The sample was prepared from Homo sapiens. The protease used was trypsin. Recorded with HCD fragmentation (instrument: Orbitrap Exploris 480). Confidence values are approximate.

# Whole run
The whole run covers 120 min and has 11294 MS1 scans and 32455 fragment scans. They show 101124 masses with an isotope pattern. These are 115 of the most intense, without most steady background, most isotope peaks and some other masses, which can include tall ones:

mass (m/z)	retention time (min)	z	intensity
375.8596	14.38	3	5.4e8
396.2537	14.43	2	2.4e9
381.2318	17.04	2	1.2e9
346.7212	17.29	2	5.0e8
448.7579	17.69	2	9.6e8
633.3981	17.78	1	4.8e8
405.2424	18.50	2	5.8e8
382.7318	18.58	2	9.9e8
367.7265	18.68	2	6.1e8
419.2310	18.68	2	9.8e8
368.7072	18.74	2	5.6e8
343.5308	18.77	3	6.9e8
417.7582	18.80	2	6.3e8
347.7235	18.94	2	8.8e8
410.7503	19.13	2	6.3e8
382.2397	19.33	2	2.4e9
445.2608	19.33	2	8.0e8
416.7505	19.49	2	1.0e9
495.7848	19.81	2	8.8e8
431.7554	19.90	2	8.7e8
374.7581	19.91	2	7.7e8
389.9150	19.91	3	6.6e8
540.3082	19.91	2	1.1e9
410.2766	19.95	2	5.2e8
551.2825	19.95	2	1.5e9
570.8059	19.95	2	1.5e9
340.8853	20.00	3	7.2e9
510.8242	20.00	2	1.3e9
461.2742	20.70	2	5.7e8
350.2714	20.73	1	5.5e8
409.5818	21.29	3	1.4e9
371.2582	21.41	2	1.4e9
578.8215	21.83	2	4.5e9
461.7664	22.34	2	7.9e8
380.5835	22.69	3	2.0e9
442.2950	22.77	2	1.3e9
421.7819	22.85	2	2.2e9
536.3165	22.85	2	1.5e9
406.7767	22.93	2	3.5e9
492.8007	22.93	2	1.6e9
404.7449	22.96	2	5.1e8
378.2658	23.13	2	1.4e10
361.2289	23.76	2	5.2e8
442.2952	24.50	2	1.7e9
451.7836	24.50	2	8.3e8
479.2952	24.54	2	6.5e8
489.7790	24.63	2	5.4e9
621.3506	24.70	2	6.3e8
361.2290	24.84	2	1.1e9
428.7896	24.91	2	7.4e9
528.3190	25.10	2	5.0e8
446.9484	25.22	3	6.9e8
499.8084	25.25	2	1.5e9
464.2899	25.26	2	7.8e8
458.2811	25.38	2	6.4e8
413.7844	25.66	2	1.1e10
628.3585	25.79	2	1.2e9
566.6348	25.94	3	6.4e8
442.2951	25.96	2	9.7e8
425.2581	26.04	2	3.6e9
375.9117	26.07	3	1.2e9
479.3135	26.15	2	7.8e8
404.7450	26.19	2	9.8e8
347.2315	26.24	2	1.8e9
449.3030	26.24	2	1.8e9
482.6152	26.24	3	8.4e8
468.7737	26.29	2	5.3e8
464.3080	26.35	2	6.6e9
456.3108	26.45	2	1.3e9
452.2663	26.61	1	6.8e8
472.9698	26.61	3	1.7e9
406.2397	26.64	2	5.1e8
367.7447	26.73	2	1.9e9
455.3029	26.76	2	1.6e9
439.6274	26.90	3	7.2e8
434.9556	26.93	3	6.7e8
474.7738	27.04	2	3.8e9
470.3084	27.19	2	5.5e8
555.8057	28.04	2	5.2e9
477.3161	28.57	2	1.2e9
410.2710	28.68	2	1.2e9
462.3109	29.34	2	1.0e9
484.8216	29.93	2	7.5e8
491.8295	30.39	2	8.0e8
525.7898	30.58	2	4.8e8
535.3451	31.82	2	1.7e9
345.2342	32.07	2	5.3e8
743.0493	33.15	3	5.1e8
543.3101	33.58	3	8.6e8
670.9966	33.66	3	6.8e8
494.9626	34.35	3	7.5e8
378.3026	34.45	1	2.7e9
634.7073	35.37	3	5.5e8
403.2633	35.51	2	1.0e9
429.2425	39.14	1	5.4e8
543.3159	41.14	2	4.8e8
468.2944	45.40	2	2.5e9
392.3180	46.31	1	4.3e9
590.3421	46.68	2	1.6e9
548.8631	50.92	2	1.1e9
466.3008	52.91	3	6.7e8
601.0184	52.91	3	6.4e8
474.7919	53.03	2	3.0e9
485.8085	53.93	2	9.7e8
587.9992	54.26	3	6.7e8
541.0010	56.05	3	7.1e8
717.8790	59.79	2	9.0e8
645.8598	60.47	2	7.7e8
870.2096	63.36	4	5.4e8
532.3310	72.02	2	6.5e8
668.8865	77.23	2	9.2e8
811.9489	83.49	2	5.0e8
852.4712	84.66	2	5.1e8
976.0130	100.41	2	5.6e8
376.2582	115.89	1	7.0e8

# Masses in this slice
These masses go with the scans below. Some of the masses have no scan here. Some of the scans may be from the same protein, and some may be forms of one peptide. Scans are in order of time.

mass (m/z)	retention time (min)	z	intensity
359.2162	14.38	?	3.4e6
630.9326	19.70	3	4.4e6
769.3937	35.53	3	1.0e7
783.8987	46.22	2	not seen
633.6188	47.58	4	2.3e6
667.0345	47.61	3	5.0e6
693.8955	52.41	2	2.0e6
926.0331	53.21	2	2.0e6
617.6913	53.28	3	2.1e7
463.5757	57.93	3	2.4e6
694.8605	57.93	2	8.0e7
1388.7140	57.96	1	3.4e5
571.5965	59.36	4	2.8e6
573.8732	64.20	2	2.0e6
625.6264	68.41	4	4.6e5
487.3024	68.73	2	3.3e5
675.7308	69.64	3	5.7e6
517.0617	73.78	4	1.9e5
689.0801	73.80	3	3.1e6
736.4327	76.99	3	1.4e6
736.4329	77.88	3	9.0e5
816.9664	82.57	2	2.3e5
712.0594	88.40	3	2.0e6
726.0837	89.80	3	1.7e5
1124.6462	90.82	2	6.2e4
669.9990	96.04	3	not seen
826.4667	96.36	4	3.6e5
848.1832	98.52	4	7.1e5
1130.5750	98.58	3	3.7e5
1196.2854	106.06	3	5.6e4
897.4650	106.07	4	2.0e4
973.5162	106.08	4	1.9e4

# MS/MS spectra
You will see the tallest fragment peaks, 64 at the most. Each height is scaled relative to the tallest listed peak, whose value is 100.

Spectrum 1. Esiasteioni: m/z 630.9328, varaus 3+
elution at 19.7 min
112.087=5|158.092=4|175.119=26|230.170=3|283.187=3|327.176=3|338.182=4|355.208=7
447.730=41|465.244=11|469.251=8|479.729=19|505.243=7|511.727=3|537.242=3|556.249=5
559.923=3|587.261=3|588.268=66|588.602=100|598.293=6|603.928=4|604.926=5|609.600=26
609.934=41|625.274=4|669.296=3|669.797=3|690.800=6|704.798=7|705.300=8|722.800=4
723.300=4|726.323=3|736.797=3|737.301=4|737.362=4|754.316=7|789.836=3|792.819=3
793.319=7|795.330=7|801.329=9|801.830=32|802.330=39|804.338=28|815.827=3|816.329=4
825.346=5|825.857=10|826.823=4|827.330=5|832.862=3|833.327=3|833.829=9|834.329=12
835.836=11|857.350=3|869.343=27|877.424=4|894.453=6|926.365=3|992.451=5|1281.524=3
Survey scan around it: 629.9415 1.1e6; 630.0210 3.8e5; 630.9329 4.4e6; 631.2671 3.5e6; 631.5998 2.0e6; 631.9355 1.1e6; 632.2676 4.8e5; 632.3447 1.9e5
First choice: [TMTpro]-C[Carbamidomethyl]C[Carbamidomethyl]EDGM[Oxidation]RENPM[Oxidation]R, probability 90%
Protein: Complement C3 (C3, P01024)
What each peak is:
- Imm-R-NH3, 112.087
- y1-NH3, 158.092
- y1, 175.119
- y3-CH4SO, 355.208
- b1, 465.244
- y4-CH4SO, 469.251
- y8-CH4SO(2+), 479.729
- y8(2+), 511.727
- y5-CH4SO, 598.293
- p-CH4SO(3+), 609.600
- p-CH4SO(3+) 13C, 609.934
- b2, 625.274
- a3, 726.323
- b9(2+), 736.797
- b9(2+) 13C, 737.301
- b3, 754.316
- b4, 869.343
- b5, 926.365

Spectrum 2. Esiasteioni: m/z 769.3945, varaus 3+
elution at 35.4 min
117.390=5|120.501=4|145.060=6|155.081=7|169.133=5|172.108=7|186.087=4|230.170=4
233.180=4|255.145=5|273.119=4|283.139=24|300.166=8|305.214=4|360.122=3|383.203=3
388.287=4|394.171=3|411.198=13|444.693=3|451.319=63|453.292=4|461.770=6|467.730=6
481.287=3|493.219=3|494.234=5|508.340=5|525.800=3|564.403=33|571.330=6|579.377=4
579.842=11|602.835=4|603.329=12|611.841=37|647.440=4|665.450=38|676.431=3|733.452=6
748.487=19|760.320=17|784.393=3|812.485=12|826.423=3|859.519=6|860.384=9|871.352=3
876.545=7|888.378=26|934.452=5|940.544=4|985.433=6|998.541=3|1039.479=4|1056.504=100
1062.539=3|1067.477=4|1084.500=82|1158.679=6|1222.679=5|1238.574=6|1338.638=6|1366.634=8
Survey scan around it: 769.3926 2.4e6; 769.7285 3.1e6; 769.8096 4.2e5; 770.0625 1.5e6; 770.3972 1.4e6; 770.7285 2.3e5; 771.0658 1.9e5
First choice: SGQSEDRQPVPGQQM[Oxidation]TLK[TMTpro], probability 99%
Protein: Complement C3 (C3, P01024)
What each peak is:
- b2, 145.060
- internal-PG, 155.081
- internal-GQ, 186.087
- b3, 273.119
- internal-PGQ, 283.139
- tag ion, 305.214
- internal-PGQQ, 411.198
- b8(2+), 444.693
- y1, 451.319
- y5-H2O(2+), 461.770
- internal-RQPV, 481.287
- b9(2+), 493.219
- y6-H2O(2+), 525.800
- y2, 564.403
- y8-CH4SO(2+), 579.842
- y8-H2O(2+), 602.835
- y8-NH3(2+), 603.329
- y8(2+), 611.841
- y3-H2O, 647.440
- y3, 665.450
- y4-CH4SO, 748.487
- b7, 760.320
- y4, 812.485
- a8, 860.384
- b8-NH3, 871.352
- y5-CH4SO, 876.545
- b8, 888.378
- y5, 940.544
- b9, 985.433
- a10, 1056.504
- b10-NH3, 1067.477
- b10, 1084.500
- y8-CH4SO, 1158.679
- y8, 1222.679
- b12, 1238.574
- a13, 1338.638
- b13, 1366.634

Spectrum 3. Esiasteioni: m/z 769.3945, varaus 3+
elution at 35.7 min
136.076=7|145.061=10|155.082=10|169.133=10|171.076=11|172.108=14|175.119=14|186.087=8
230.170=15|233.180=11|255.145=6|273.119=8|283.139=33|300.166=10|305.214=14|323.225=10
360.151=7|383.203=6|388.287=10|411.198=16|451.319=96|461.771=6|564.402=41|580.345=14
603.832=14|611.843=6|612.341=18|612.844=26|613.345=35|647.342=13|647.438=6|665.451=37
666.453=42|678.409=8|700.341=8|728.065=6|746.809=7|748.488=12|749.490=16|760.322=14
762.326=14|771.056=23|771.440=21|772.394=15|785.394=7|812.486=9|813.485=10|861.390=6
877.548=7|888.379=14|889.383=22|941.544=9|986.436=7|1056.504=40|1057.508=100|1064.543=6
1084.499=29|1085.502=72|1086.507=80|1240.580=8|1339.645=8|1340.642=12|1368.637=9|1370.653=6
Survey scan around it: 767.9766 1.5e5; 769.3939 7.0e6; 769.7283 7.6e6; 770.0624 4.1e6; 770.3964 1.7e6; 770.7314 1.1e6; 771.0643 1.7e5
Same precursor as scan 2 and at about the same time. Shared peaks include that scan's b7, b8, b10, y1, y2, y3, y4 and y8(2+).
First choice: SGQSEDRQPVPGQQM[Oxidation]TLK[TMTpro], probability 75%; else SGQSEDRQPVP[Oxidation]GQQMTLK[TMTpro], probability 20%
Protein: Complement C3 (C3, P01024)
What each peak is (best match):
- b2, 145.061
- b3, 273.119
- internal-PGQ, 283.139
- tag ion, 305.214
- b4, 360.151
- internal-PGQQ, 411.198
- y1, 451.319
- y5-H2O(2+), 461.771
- y2, 564.402
- y8(2+), 611.843
- y3-H2O, 647.438
- y3, 665.451
- y4-CH4SO, 748.488
- b7, 760.322
- y4, 812.486
- b8, 888.379
- a10, 1056.504
- b10, 1084.499

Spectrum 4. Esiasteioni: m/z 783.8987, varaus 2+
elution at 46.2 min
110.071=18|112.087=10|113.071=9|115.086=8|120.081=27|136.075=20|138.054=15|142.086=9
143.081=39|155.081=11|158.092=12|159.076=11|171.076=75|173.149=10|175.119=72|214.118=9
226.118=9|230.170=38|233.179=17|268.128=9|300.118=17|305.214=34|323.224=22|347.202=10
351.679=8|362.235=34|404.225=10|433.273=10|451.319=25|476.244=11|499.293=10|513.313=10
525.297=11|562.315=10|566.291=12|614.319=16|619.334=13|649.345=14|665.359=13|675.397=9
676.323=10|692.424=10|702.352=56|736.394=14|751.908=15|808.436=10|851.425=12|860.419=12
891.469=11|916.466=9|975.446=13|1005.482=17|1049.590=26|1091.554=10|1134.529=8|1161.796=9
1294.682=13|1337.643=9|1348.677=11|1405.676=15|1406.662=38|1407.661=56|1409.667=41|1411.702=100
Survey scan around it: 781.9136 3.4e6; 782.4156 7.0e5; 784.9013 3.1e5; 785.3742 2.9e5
First choice: [TMTpro]-QELSEAEQ[Deamidated]ATR, probability 99%
Protein: Complement C3 (C3, P01024)
What each peak is:
- Imm-R-NH3, 112.087
- y1-NH3, 158.092
- y1, 175.119
- tag ion, 305.214
- y3, 347.202
- b1, 433.273
- y4, 476.244
- b2, 562.315
- b3, 675.397
- y6, 676.323
- b5, 891.469
- y9, 1005.482
- b7, 1091.554
- y10, 1134.529

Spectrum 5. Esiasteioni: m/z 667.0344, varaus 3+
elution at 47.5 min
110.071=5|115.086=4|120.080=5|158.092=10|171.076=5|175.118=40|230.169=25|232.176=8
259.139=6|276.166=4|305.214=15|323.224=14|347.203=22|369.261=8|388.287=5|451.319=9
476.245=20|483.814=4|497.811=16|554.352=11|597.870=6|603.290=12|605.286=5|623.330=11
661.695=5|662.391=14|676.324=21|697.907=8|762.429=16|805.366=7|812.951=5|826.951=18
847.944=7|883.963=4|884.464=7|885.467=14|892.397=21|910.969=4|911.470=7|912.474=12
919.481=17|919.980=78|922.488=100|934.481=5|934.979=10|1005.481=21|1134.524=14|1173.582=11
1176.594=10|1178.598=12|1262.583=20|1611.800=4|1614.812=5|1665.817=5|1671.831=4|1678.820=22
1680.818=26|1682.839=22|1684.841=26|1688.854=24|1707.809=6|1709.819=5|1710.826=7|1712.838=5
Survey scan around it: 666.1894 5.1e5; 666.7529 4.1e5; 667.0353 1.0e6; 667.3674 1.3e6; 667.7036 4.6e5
Compared with scan 4, the neutral mass is about 432.30 Da heavier. The peaks in common include scan 4's y1, y3, y4, y6, y9 and y10.
First choice: [TMTpro]-K[TMTpro]QELSEAEQ[Deamidated]ATR, probability 99%
Protein: Complement C3 (C3, P01024)
What each peak is:
- y1-NH3, 158.092
- y1, 175.118
- y2-NH3, 259.139
- y2, 276.166
- tag ion, 305.214
- y3, 347.203
- b1(2+), 369.261
- y4, 476.245
- b3(2+), 497.811
- b4(2+), 554.352
- b5(2+), 597.870
- y5, 605.286
- b6(2+), 662.391
- y6, 676.324
- b7(2+), 697.907
- b8(2+), 762.429
- y7, 805.366
- b9(2+), 826.951
- y8, 892.397
- y9, 1005.481
- y10, 1134.524
- y11, 1262.583

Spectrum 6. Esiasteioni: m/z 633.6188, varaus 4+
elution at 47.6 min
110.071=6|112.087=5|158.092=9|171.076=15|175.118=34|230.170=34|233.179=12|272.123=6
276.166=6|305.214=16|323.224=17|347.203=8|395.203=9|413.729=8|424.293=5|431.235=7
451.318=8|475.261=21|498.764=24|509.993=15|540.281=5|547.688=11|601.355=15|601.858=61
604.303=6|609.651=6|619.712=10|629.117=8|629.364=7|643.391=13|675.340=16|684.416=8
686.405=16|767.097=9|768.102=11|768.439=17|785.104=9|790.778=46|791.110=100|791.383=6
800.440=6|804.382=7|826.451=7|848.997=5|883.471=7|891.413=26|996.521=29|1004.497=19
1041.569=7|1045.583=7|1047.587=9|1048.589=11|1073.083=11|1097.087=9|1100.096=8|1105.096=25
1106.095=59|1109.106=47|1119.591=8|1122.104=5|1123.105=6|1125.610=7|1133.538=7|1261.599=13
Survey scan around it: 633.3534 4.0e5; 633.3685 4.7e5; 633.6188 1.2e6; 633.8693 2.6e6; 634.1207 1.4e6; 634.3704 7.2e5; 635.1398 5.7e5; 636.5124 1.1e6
Compared with scan 5, the neutral mass is about 532.36 Da heavier. Recurring here: scan 5's y1, y2 and y3.
First choice: [TMTpro]-TK[TMTpro]K[TMTpro]QELSEAEQATR, probability 99%
Protein: Complement C3 (C3, P01024)
What each peak is:
- Imm-R-NH3, 112.087
- y1-NH3, 158.092
- y1, 175.118
- y2, 276.166
- tag ion, 305.214
- y3, 347.203
- b3(3+), 424.293
- y4, 475.261
- b5(3+), 509.993
- b6(3+), 547.688
- y5, 604.303
- b8(3+), 619.712
- p-H2O(4+), 629.117
- p-NH3(4+), 629.364
- b9(3+), 643.391
- y6, 675.340
- b10(3+), 686.405
- y7, 804.382
- y8, 891.413
- y9, 1004.497
- y10, 1133.538
- y11, 1261.599

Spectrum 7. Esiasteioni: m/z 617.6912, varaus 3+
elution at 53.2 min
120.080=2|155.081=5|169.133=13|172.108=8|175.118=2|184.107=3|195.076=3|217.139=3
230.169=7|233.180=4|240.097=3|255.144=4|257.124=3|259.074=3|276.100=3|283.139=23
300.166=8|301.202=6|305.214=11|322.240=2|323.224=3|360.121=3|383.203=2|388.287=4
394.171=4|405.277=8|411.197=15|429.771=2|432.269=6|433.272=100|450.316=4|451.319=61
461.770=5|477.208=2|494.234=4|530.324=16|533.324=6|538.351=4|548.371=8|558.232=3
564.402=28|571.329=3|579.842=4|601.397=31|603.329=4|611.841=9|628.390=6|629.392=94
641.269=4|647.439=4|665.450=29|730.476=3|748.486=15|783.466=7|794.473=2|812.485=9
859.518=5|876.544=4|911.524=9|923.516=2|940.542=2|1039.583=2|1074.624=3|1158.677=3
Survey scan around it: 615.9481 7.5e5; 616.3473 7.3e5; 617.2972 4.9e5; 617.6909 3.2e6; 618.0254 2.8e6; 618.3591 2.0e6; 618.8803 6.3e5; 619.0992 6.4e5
Against scan 2, this peptide measures about 455.11 Da lighter. Shared peaks include that scan's y1, y2, y3, y4, y5 and y8(2+). Shifted by that mass: that scan's b8 to 433.272 (b1 here), b9 to 530.324 (b2 here), b10 to 629.392 (b3 here), b12 to 783.466 (b5 here), b13 to 911.524 (b6 here).
First choice: [TMTpro]-QPVPGQQM[Oxidation]TLK[TMTpro], probability 99%
Protein: Complement C3 (C3, P01024)
What each peak is:
- internal-PG, 155.081
- internal-QQ, 257.124
- internal-QM[Oxidation], 276.100
- internal-PGQ, 283.139
- tag ion, 305.214
- a1, 405.277
- internal-PGQQ, 411.197
- b1, 433.272
- y1, 451.319
- y5-H2O(2+), 461.770
- b2, 530.324
- internal-PGQQM[Oxidation], 558.232
- y2, 564.402
- y8-CH4SO(2+), 579.842
- a3, 601.397
- y8-NH3(2+), 603.329
- y8(2+), 611.841
- b3, 629.392
- y3-H2O, 647.439
- y3, 665.450
- y4-CH4SO, 748.486
- b5, 783.466
- y4-H2O, 794.473
- y4, 812.485
- y5-CH4SO, 876.544
- b6, 911.524
- y5-NH3, 923.516
- y5, 940.542
- b7, 1039.583
- y8-CH4SO, 1158.677

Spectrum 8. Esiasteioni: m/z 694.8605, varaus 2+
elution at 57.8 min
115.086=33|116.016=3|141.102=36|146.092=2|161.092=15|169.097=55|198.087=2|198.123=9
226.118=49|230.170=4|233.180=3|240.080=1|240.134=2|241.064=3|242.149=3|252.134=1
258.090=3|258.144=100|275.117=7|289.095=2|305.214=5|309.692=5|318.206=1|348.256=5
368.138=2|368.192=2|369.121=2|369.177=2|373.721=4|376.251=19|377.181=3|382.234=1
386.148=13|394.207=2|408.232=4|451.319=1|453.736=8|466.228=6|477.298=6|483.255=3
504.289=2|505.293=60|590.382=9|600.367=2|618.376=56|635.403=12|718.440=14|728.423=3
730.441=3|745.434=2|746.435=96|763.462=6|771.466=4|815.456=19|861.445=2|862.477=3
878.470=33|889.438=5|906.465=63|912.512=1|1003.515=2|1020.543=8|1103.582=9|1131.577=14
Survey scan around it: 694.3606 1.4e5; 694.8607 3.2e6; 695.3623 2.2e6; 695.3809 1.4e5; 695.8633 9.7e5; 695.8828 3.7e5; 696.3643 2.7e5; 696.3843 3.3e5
First choice: [TMTpro]-AELQC[Carbamidomethyl]PQPAA, probability 99%
Protein: Complement C3 (C3, P01024)
What each peak is:
- internal-PA-CO, 141.102
- y2, 161.092
- internal-PA, 169.097
- internal-PQ-CO, 198.123
- internal-PQ, 226.118
- y3-H2O, 240.134
- internal-LQ, 242.149
- internal-C[Carbamidomethyl]P, 258.090
- y3, 258.144
- internal-QC[Carbamidomethyl], 289.095
- tag ion, 305.214
- a1, 348.256
- y4-H2O, 368.192
- y4-NH3, 369.177
- b1, 376.251
- internal-QC[Carbamidomethyl]P, 386.148
- internal-PQPA, 394.207
- y5-NH3, 466.228
- a2, 477.298
- y5, 483.255
- b2, 505.293
- a3, 590.382
- b3-H2O, 600.367
- b3, 618.376
- a4, 718.440
- b4-H2O, 728.423
- b4, 746.435
- a5, 878.470
- b5-NH3, 889.438
- b5, 906.465
- b6, 1003.515
- a7, 1103.582
- b7, 1131.577

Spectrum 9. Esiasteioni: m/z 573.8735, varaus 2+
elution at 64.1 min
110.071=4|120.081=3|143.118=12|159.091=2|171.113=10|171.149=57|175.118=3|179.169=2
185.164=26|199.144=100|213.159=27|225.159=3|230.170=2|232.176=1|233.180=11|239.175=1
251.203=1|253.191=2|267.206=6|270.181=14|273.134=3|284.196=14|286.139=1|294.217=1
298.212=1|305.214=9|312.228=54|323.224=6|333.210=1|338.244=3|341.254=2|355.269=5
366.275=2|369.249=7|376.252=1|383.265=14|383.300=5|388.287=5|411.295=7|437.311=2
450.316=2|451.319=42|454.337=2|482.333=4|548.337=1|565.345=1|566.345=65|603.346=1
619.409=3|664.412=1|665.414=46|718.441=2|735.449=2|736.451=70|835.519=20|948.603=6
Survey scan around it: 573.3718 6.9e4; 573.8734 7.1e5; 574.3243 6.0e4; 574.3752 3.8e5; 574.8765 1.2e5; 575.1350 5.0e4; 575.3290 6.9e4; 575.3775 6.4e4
First choice: VVLVAVDK[TMTpro], probability 99%
Protein: Complement C3 (C3, P01024)
What each peak is:
- internal-VA-CO, 143.118
- internal-VA, 171.113
- a2, 171.149
- internal-VL-CO, 185.164
- b2, 199.144
- internal-VL, 213.159
- internal-VAV, 270.181
- internal-LVA, 284.196
- internal-AVD, 286.139
- b3-H2O, 294.217
- tag ion, 305.214
- b3, 312.228
- internal-VLVA, 383.265
- a4, 383.300
- b4, 411.295
- y1, 451.319
- a5, 454.337
- b5, 482.333
- y2-H2O, 548.337
- y2, 566.345
- y3, 665.414
- y4-H2O, 718.441
- y4, 736.451
- y5, 835.519
- y6, 948.603

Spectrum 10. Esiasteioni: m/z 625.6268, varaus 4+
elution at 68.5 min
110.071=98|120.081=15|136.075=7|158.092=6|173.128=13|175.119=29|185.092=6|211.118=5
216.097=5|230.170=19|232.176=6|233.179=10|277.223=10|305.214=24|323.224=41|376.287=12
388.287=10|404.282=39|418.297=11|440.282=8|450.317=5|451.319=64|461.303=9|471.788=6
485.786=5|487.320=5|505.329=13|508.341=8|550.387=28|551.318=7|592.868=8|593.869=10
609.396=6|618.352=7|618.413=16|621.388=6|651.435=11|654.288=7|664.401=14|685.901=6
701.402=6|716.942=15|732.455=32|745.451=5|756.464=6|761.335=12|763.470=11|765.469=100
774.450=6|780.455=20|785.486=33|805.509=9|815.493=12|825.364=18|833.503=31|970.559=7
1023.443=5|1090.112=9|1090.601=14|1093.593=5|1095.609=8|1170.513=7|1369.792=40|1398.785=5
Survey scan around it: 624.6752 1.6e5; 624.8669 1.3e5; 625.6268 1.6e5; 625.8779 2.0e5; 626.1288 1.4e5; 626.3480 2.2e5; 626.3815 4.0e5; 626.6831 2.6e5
First choice: [TMTpro]-LSINTHPSQK[TMTpro]PLSITVR, probability 99%
Protein: Complement C3 (C3, P01024)
What each peak is:
- Imm-H, 110.071
- y1-NH3, 158.092
- y1, 175.119
- internal-PS, 185.092
- internal-NT, 216.097
- tag ion, 305.214
- b1, 418.297
- b6(2+), 485.786
- b2-H2O, 487.320
- b2, 505.329
- y8(2+), 609.396
- b3, 618.413
- y10(2+), 716.942
- b4, 732.455
- internal-PSQK[TMTpro], 745.451
- y11-H2O(2+), 756.464
- y11(2+), 765.469
- y7, 785.486
- a5, 805.509
- b5-H2O, 815.493
- b5, 833.503
- b6, 970.559

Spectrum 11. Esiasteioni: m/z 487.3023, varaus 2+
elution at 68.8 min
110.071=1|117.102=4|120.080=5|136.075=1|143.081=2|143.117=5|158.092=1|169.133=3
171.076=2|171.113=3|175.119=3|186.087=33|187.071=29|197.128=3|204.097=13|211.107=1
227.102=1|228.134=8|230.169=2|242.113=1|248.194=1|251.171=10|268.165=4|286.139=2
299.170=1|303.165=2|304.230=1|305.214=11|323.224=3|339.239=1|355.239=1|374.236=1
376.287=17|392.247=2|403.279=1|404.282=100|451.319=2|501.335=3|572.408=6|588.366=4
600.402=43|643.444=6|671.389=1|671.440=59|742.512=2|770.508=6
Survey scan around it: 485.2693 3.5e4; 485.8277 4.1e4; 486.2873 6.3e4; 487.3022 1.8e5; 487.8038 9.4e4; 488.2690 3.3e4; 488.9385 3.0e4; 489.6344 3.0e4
First choice: [TMTpro]-VPVAVQG, probability 95%
Protein: Complement C3 (C3, P01024)
What each peak is:
- internal-VA-CO, 143.117
- internal-PV-CO, 169.133
- internal-VA, 171.113
- y2-H2O, 186.087
- y2-NH3, 187.071
- internal-PV, 197.128
- y2, 204.097
- internal-VQ, 228.134
- internal-PVA, 268.165
- y3-NH3, 286.139
- internal-AVQ, 299.170
- y3, 303.165
- tag ion, 305.214
- a1, 376.287
- b1, 404.282
- b2, 501.335
- a3, 572.408
- b3, 600.402
- a4, 643.444
- b4, 671.440
- a5, 742.512
- b5, 770.508

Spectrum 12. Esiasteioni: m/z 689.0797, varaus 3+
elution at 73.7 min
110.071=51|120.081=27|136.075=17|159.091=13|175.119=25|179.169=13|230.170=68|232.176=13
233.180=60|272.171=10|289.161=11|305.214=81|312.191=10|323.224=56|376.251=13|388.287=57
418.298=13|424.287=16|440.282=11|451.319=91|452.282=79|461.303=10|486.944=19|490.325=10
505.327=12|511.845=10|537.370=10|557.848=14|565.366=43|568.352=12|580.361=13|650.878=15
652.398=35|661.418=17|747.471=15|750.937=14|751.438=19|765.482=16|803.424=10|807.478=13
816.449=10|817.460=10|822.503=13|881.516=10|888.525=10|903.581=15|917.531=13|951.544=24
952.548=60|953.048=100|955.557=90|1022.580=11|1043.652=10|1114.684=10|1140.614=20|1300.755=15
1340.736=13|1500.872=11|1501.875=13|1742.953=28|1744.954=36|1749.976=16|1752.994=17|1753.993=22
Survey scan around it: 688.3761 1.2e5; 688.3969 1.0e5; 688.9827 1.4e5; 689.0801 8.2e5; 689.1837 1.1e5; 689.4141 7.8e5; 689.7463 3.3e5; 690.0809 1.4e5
First choice: [TMTpro]-FISLGEAC[Carbamidomethyl]K[TMTpro]K[TMTpro], probability 99%
Protein: Complement C3 (C3, P01024)
What each peak is:
- Imm-F, 120.081
- tag ion, 305.214
- a1, 424.287
- y1, 451.319
- b1, 452.282
- a2, 537.370
- y4(2+), 557.848
- b2, 565.366
- y6(2+), 650.878
- b3, 652.398
- b4-H2O, 747.471
- y8(2+), 750.937
- y8(2+) 13C, 751.438
- b4, 765.482
- y9(2+), 807.478
- b5, 822.503
- b6, 951.544
- b7, 1022.580
- y3, 1043.652
- y4, 1114.684
- y6, 1300.755
- y8, 1500.872
- y8 13C, 1501.875

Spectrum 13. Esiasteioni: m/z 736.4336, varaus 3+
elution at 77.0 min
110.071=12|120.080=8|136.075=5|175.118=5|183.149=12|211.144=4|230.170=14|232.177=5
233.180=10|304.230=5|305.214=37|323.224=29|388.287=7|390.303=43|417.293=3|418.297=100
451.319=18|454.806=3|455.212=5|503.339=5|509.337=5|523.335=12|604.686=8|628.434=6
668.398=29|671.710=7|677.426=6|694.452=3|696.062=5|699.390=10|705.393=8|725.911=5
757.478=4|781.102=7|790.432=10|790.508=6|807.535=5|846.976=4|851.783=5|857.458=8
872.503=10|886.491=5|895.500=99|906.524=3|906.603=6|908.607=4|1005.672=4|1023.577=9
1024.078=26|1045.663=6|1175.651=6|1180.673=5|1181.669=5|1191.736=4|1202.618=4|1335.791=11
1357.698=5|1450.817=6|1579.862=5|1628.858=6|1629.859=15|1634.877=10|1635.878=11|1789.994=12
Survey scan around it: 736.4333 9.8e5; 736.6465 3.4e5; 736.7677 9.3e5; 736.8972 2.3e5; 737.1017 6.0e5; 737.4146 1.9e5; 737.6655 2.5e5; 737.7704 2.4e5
First choice: [TMTpro]-IPIEDGSGEVVLSRK[TMTpro], probability 99%
Protein: Complement C3 (C3, P01024)
What each peak is:
- internal-PI-CO, 183.149
- internal-PI, 211.144
- tag ion, 305.214
- a1, 390.303
- b1, 418.297
- y1, 451.319
- internal-PIED, 455.212
- y6(2+), 503.339
- b3, 628.434
- y10(2+), 668.398
- y3-NH3, 677.426
- y3, 694.452
- y11(2+), 725.911
- b4, 757.478
- y12(2+), 790.432
- y4-NH3, 790.508
- y4, 807.535
- y13(2+), 846.976
- b5, 872.503
- y14-H2O(2+), 886.491
- y14(2+), 895.500
- y5, 906.603
- y6, 1005.672
- y8, 1191.736
- b9, 1202.618
- y10, 1335.791
- y11, 1450.817
- y12, 1579.862
- y14, 1789.994

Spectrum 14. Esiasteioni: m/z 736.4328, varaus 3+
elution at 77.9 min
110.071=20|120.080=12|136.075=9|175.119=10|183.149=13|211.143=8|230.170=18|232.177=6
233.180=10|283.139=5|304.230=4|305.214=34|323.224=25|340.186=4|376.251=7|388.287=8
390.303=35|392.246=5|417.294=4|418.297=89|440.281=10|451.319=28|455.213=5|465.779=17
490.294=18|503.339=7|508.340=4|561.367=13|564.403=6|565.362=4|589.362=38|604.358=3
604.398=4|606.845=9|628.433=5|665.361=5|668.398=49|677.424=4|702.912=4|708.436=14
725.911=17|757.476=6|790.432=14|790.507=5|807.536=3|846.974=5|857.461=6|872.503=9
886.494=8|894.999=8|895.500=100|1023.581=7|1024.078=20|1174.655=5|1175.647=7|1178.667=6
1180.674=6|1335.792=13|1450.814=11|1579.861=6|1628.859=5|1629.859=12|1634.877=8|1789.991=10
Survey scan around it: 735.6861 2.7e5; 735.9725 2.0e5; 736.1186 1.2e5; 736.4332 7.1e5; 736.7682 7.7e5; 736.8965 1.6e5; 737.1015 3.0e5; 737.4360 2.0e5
The same precursor as scan 13. Recurring here: scan 13's y10(2+), y11, y11(2+), y12, y12(2+), y13(2+), y14 and y14(2+).
First choice: [TMTpro]-IPIEDGSGEVVLSRK[TMTpro], probability 99%
Protein: Complement C3 (C3, P01024)
What each peak is:
- internal-PI-CO, 183.149
- internal-PI, 211.143
- tag ion, 305.214
- internal-PIE, 340.186
- a1, 390.303
- b1, 418.297
- y1, 451.319
- internal-PIED, 455.213
- y6(2+), 503.339
- b3, 628.433
- y10(2+), 668.398
- y3-NH3, 677.424
- y11(2+), 725.911
- b4, 757.476
- y12(2+), 790.432
- y4-NH3, 790.507
- y4, 807.536
- y13(2+), 846.974
- b5, 872.503
- y14-H2O(2+), 886.494
- y14(2+), 895.500
- y10, 1335.792
- y11, 1450.814
- y12, 1579.861
- y14, 1789.991

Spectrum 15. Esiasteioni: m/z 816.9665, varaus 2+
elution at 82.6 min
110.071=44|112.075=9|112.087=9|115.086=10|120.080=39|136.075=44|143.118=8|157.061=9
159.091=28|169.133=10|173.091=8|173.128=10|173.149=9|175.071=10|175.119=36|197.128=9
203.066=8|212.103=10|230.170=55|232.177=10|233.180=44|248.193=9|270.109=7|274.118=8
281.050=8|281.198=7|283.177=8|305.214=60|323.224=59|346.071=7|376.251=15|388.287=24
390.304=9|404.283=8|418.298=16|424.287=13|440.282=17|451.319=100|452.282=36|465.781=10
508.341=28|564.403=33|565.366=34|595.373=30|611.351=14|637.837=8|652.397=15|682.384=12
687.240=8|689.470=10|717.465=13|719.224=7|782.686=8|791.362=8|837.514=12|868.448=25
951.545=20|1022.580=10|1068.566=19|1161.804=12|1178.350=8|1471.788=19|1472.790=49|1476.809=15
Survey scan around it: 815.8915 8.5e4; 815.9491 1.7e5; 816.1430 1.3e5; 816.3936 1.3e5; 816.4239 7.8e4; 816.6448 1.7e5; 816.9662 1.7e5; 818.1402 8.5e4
Compared with scan 12, this peptide measures about 432.30 Da lighter. The peaks in common include scan 12's b1, b2, b3, b6, b7 and y1. Moved by the same mass: scan 12's y3 to 611.351 (y2 here), y4 to 682.384 (y3 here), y6 to 868.448 (y5 here), y8 to 1068.566 (y7 here).
First choice: [TMTpro]-FISLGEAC[Carbamidomethyl]K[TMTpro], probability 99%
Protein: Complement C3 (C3, P01024)
What each peak is:
- Imm-F, 120.080
- tag ion, 305.214
- a1, 424.287
- y1, 451.319
- b1, 452.282
- b2, 565.366
- y2, 611.351
- b3, 652.397
- y3, 682.384
- y5, 868.448
- b6, 951.545
- b7, 1022.580
- y7, 1068.566

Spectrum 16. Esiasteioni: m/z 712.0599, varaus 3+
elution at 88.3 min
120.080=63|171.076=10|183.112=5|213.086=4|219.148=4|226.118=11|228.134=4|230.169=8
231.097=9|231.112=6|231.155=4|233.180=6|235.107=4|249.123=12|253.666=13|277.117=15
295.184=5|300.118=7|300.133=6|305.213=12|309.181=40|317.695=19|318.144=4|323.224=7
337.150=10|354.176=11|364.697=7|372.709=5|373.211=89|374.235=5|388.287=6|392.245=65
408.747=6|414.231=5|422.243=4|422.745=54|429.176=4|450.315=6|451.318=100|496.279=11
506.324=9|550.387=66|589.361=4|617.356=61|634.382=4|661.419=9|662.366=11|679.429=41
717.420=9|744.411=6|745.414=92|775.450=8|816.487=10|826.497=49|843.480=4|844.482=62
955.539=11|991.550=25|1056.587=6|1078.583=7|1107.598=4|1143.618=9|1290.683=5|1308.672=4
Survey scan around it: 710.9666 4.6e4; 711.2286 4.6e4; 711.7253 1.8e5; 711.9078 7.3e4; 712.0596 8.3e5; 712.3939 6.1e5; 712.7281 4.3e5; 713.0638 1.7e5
First choice: [TMTpro]-SPQQVFSTEFEVK[TMTpro], probability 99%
Protein: Complement C3 (C3, P01024)
What each peak is:
- Imm-F, 120.080
- internal-TE-H2O, 213.086
- internal-PQ, 226.118
- internal-QV, 228.134
- internal-TE, 231.097
- internal-FS, 235.107
- internal-EF-CO, 249.123
- internal-EF, 277.117
- tag ion, 305.213
- internal-PQQ, 354.176
- b1, 392.245
- y1, 451.318
- y2, 550.387
- a3, 589.361
- b3, 617.356
- y3-H2O, 661.419
- y3, 679.429
- a4, 717.420
- b4, 745.414
- a5, 816.487
- y4, 826.497
- b5, 844.482
- y5, 955.539
- b6, 991.550
- y6, 1056.587
- b7, 1078.583
- y7, 1143.618
- y8, 1290.683
- b9, 1308.672

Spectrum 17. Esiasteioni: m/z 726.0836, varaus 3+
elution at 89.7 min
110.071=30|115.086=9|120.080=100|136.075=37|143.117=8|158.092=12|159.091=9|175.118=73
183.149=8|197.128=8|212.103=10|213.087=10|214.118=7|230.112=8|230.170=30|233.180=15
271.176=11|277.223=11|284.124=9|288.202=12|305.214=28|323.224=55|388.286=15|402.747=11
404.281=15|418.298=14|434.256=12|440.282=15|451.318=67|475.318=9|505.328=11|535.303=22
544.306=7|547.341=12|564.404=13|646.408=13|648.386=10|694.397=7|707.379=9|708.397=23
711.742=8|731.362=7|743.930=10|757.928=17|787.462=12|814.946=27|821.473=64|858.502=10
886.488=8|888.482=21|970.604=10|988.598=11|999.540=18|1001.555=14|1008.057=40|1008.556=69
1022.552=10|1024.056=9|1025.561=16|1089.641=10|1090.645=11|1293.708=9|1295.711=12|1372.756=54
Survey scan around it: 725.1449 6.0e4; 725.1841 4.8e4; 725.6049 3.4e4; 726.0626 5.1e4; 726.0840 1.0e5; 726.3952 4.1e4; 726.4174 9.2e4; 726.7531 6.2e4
First choice: [TMTpro]-TELRPGETLNVNFLLR, probability 99%
Protein: Complement C3 (C3, P01024)
What each peak is:
- Imm-F, 120.080
- y1-NH3, 158.092
- y1, 175.118
- internal-NV, 214.118
- y2-NH3, 271.176
- internal-PGE, 284.124
- y2, 288.202
- tag ion, 305.214
- b4(2+), 402.747
- b2, 535.303
- b7(2+), 544.306
- b3, 648.386
- b10(2+), 708.397
- b11(2+), 757.928
- b4-NH3, 787.462
- b12(2+), 814.946
- y14(2+), 821.473
- b13(2+), 888.482
- y8, 988.598
- y9, 1089.641
- y9 13C, 1090.645
- y12, 1372.756

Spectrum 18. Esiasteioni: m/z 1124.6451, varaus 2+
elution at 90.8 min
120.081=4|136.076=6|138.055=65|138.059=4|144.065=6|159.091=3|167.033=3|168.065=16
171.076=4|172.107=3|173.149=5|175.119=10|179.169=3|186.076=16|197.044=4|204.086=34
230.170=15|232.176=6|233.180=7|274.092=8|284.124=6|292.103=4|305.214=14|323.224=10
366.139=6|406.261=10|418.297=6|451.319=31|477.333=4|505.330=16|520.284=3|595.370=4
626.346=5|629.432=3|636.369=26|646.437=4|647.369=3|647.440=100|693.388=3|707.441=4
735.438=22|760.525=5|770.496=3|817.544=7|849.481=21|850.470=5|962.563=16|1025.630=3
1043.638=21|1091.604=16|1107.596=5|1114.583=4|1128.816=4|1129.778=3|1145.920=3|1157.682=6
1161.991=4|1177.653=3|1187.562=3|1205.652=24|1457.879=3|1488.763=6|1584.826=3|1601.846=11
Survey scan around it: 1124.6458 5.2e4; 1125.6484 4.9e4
First choice: [TMTpro]-TVMVNIENPEGIPVK[TMTpro], probability 99%
Protein: Complement C3 (C3, P01024)
What each peak is:
- internal-PEG, 284.124
- tag ion, 305.214
- b1, 406.261
- y1, 451.319
- a2, 477.333
- b2, 505.330
- y3-H2O, 629.432
- b3, 636.369
- y3, 647.440
- a4, 707.441
- b4, 735.438
- y4, 760.525
- y5, 817.544
- b5, 849.481
- b6, 962.563
- y7-H2O, 1025.630
- y7, 1043.638
- b7, 1091.604
- y8, 1157.682
- a8, 1177.653
- b8, 1205.652
- b11, 1488.763
- b12-NH3, 1584.826
- b12, 1601.846

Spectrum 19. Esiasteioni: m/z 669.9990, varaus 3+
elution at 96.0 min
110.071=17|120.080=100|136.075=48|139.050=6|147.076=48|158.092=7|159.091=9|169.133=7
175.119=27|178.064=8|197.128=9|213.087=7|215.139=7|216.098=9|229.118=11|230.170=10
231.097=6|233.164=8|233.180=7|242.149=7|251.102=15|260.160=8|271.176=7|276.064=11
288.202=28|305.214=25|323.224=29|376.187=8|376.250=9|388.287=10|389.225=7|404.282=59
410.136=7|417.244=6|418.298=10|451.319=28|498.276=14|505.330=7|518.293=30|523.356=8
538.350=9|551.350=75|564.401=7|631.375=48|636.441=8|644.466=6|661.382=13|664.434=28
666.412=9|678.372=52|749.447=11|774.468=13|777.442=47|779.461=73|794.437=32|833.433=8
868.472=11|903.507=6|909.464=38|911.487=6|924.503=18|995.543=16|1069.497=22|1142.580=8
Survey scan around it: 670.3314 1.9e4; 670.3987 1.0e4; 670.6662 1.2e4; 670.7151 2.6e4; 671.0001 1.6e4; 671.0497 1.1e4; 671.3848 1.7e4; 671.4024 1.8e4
First choice: [TMTpro]-VFLDC[Carbamidomethyl]C[Carbamidomethyl]N[Deamidated]YITELR, probability 99%
Protein: Complement C3 (C3, P01024)
What each peak is:
- Imm-F, 120.080
- Imm-Y, 136.075
- y1-NH3, 158.092
- y1, 175.119
- internal-IT-H2O, 197.128
- internal-TE-H2O, 213.087
- internal-IT, 215.139
- internal-LD, 229.118
- internal-TE, 231.097
- y2-NH3, 271.176
- internal-DC[Carbamidomethyl], 276.064
- y2, 288.202
- tag ion, 305.214
- internal-FLD, 376.187
- b1, 404.282
- y3, 417.244
- y4, 518.293
- a2, 523.356
- b2, 551.350
- y5, 631.375
- a3, 636.441
- b3, 664.434
- b4, 779.461
- y6, 794.437
- y7, 909.464
- y8, 1069.497

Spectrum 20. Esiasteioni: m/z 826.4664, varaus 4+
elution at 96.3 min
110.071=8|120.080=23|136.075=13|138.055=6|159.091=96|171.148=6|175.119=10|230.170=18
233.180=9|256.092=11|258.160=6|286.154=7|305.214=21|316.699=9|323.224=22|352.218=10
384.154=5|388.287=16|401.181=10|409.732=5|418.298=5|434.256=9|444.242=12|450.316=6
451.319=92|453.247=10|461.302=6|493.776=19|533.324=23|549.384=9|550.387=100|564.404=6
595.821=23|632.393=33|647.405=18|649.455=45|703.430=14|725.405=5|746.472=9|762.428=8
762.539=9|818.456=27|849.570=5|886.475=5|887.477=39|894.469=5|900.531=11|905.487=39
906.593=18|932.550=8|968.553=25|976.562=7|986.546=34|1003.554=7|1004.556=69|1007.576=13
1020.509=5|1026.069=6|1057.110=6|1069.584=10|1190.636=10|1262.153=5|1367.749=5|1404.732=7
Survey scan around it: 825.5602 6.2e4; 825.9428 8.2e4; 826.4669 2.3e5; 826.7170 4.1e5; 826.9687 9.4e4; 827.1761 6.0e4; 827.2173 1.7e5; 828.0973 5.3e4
First choice: [TMTpro]-EVVADSVWVDVK[TMTpro]DSC[Carbamidomethyl]VGSLVVK[TMTpro], probability 99%
Protein: Complement C3 (C3, P01024)
What each peak is:
- Imm-W, 159.091
- internal-VW-CO, 258.160
- internal-VW, 286.154
- tag ion, 305.214
- internal-WVD, 401.181
- b1, 434.256
- y1, 451.319
- b2, 533.324
- y2, 550.387
- b3, 632.393
- internal-DVK[TMTpro], 647.405
- y3, 649.455
- b4, 703.430
- internal-VDVK[TMTpro], 746.472
- internal-DVK[TMTpro]D, 762.428
- y4, 762.539
- b5, 818.456
- y5, 849.570
- b6-H2O, 887.477
- y11(2+), 900.531
- b6, 905.487
- y6, 906.593
- b12(2+), 968.553
- a7, 976.562
- b7-H2O, 986.546
- b7, 1004.556
- y13(2+), 1007.576
- b13(2+), 1026.069
- y14(2+), 1057.110
- b14(2+), 1069.584
- b8, 1190.636
- b18-H2O(2+), 1262.153
- y10, 1367.749
- b10, 1404.732

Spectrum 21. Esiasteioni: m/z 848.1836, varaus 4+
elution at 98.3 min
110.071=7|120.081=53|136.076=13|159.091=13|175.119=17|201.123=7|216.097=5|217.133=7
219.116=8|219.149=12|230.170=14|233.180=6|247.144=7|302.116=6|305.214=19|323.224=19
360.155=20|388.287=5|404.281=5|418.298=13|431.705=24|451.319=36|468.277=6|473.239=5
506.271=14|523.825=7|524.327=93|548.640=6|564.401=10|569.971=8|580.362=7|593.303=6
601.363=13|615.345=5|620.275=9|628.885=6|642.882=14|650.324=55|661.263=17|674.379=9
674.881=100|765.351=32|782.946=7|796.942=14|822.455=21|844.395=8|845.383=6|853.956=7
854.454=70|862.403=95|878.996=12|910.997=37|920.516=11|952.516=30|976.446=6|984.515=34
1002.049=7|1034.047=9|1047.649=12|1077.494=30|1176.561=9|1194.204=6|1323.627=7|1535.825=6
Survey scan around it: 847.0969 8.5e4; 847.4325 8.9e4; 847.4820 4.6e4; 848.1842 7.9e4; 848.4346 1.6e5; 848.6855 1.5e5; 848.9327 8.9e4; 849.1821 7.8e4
First choice: [TMTpro]-YFK[TMTpro]PGM[Oxidation]PFDLM[Oxidation]VFVTNPDGSPAYR, probability 99%
Protein: Complement C3 (C3, P01024)
What each peak is:
- Imm-F, 120.081
- Imm-Y, 136.076
- y1, 175.119
- internal-VT, 201.123
- internal-TN, 216.097
- internal-VF-CO, 219.149
- internal-VF, 247.144
- internal-PGM[Oxidation], 302.116
- tag ion, 305.214
- internal-PFD, 360.155
- y8(2+), 431.705
- b1, 468.277
- internal-PFDL, 473.239
- y4, 506.271
- b3(2+), 524.327
- y5, 593.303
- b5(2+), 601.363
- b2, 615.345
- internal-PFDLM[Oxidation], 620.275
- y6, 650.324
- internal-PGM[Oxidation]PFD, 661.263
- b6(2+), 674.881
- y7, 765.351
- b8(2+), 796.942
- y8-H2O, 844.395
- y8-NH3, 845.383
- b9(2+), 854.454
- y8, 862.403
- b10(2+), 910.997
- y9, 976.446
- b11(2+), 984.515
- b12(2+), 1034.047
- b3, 1047.649
- y10, 1077.494
- y11, 1176.561
- y12, 1323.627

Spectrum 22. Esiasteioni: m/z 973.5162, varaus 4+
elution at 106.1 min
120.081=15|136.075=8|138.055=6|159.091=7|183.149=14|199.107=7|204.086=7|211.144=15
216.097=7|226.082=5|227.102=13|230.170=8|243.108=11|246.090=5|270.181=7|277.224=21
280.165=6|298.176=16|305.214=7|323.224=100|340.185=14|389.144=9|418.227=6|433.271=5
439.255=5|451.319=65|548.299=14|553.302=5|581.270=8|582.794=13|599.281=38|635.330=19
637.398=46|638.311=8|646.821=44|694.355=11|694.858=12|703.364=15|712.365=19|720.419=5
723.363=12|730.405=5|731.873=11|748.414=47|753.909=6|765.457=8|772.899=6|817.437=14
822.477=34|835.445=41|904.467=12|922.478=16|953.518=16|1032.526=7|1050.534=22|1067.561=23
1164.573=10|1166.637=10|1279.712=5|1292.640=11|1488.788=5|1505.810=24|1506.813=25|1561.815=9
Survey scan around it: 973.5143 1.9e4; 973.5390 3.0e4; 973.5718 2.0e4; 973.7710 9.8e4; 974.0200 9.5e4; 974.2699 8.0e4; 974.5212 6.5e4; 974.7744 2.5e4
First choice: [TMTpro]-QDSLSSQNQLGVLPLSWDIPELVNMGQWK[TMTpro], probability 99%
Protein: Complement C3 (C3, P01024)
What each peak is:
- Imm-W, 159.091
- internal-LP-CO, 183.149
- internal-PE-CO, 199.107
- internal-LP, 211.144
- internal-SQ, 216.097
- internal-PE, 227.102
- internal-QN, 243.108
- internal-NM, 246.090
- internal-LGV, 270.181
- internal-PLS-H2O, 280.165
- internal-PLS, 298.176
- tag ion, 305.214
- internal-IPE, 340.185
- internal-SWD, 389.144
- b1, 433.271
- internal-PELV, 439.255
- y1, 451.319
- b2, 548.299
- internal-PLSWD, 599.281
- b3, 635.330
- y2, 637.398
- internal-PLSWDI, 712.365
- a4, 720.419
- b4-H2O, 730.405
- b4, 748.414
- y3, 765.457
- b5-H2O, 817.437
- y4, 822.477
- b5, 835.445
- b6-H2O, 904.467
- b6, 922.478
- y5, 953.518
- b7-H2O, 1032.526
- b7, 1050.534
- y6, 1067.561
- b8, 1164.573
- y7, 1166.637
- y8, 1279.712
- b9, 1292.640
- y10-NH3, 1488.788
- y10, 1505.810
- y10 13C, 1506.813
- b12, 1561.815

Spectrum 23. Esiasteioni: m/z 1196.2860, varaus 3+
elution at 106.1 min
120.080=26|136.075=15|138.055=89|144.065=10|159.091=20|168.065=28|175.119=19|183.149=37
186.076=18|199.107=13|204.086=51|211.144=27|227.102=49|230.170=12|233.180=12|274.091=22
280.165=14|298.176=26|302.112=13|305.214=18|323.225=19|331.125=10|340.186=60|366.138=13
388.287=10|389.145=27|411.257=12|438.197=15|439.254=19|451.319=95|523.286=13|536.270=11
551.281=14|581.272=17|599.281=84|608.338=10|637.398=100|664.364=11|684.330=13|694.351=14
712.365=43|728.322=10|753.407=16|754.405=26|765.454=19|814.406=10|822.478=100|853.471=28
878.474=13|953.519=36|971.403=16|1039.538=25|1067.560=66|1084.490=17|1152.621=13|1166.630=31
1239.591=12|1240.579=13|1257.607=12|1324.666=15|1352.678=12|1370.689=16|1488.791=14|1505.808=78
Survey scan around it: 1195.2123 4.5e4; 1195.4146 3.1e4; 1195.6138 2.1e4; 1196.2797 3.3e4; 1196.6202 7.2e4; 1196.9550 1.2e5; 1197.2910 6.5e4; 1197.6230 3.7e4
Against scan 22, this peptide measures about 304.20 Da lighter. Recurring here: scan 22's y1, y2, y3, y4, y5, y6, y7 and y10. Shifted by that mass: scan 22's b3 to 331.125, b12 to 1257.607.
First choice: QDSLSSQNQLGVLPLSWDIPELVNMGQWK[TMTpro], probability 90%
Protein: Complement C3 (C3, P01024)
What each peak is:
- Imm-W, 159.091
- internal-LP-CO, 183.149
- internal-PE-CO, 199.107
- internal-LP, 211.144
- internal-PE, 227.102
- internal-PLS-H2O, 280.165
- internal-PLS, 298.176
- internal-WD, 302.112
- tag ion, 305.214
- b3, 331.125
- internal-IPE, 340.186
- internal-SWD, 389.145
- internal-LPLS, 411.257
- internal-PELV, 439.254
- y1, 451.319
- internal-PLSWD, 599.281
- y2, 637.398
- internal-PLSWDI, 712.365
- b7-H2O, 728.322
- y10(2+), 753.407
- y3, 765.454
- y4, 822.478
- y5, 953.519
- b9-NH3, 971.403
- y6, 1067.560
- b10-NH3, 1084.490
- y7, 1166.630
- b12-H2O, 1239.591
- b12-NH3, 1240.579
- b12, 1257.607
- b13-H2O, 1352.678
- b13, 1370.689
- y10-NH3, 1488.791
- y10, 1505.808

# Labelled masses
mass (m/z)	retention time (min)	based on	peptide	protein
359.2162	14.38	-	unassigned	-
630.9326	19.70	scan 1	[TMTpro]-C[Carbamidomethyl]C[Carbamidomethyl]EDGM[Oxidation]RENPM[Oxidation]R	C3
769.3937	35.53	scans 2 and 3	SGQSEDRQPVPGQQM[Oxidation]TLK[TMTpro]	C3
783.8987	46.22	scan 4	[TMTpro]-QELSEAEQ[Deamidated]ATR	C3
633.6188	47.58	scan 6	[TMTpro]-TK[TMTpro]K[TMTpro]QELSEAEQATR	C3
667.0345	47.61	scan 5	[TMTpro]-K[TMTpro]QELSEAEQ[Deamidated]ATR	C3
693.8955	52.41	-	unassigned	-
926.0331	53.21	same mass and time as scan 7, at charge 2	[TMTpro]-QPVPGQQM[Oxidation]TLK[TMTpro]	C3
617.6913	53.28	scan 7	[TMTpro]-QPVPGQQM[Oxidation]TLK[TMTpro]	C3
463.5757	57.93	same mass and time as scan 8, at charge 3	[TMTpro]-AELQC[Carbamidomethyl]PQPAA	C3
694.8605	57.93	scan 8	[TMTpro]-AELQC[Carbamidomethyl]PQPAA	C3
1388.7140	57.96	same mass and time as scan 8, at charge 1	[TMTpro]-AELQC[Carbamidomethyl]PQPAA	C3
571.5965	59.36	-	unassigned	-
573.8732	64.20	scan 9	VVLVAVDK[TMTpro]	C3
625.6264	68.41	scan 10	[TMTpro]-LSINTHPSQK[TMTpro]PLSITVR	C3
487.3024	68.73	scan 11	[TMTpro]-VPVAVQG	C3
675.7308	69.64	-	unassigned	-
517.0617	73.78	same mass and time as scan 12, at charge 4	[TMTpro]-FISLGEAC[Carbamidomethyl]K[TMTpro]K[TMTpro]	C3
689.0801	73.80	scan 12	[TMTpro]-FISLGEAC[Carbamidomethyl]K[TMTpro]K[TMTpro]	C3
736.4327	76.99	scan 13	[TMTpro]-IPIEDGSGEVVLSRK[TMTpro]	C3
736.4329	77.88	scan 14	[TMTpro]-IPIEDGSGEVVLSRK[TMTpro]	C3
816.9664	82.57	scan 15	[TMTpro]-FISLGEAC[Carbamidomethyl]K[TMTpro]	C3
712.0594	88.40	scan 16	[TMTpro]-SPQQVFSTEFEVK[TMTpro]	C3
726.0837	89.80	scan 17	[TMTpro]-TELRPGETLNVNFLLR	C3
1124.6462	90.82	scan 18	[TMTpro]-TVMVNIENPEGIPVK[TMTpro]	C3
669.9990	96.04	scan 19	[TMTpro]-VFLDC[Carbamidomethyl]C[Carbamidomethyl]N[Deamidated]YITELR	C3
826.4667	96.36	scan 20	[TMTpro]-EVVADSVWVDVK[TMTpro]DSC[Carbamidomethyl]VGSLVVK[TMTpro]	C3
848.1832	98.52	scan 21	[TMTpro]-YFK[TMTpro]PGM[Oxidation]PFDLM[Oxidation]VFVTNPDGSPAYR	C3
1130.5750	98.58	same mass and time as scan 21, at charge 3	[TMTpro]-YFK[TMTpro]PGM[Oxidation]PFDLM[Oxidation]VFVTNPDGSPAYR	C3
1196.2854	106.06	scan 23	QDSLSSQNQLGVLPLSWDIPELVNMGQWK[TMTpro]	C3
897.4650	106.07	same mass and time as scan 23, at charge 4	QDSLSSQNQLGVLPLSWDIPELVNMGQWK[TMTpro]	C3
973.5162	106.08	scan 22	[TMTpro]-QDSLSSQNQLGVLPLSWDIPELVNMGQWK[TMTpro]	C3

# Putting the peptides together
- Scans 1, 2, 3, 4, 5, 6, 7, 8, 9, 10, 11, 12, 13, 14, 15, 16, 17, 18, 19, 20, 21, 22 and 23: 20 peptides of Complement C3 (C3, P01024). These scans cover residues 162-205, 213-225, 291-305, 363-393, 409-439, 463-478, 545-584, 593-600, 658-667, 693-704 and 713-735 of its 1663 residues.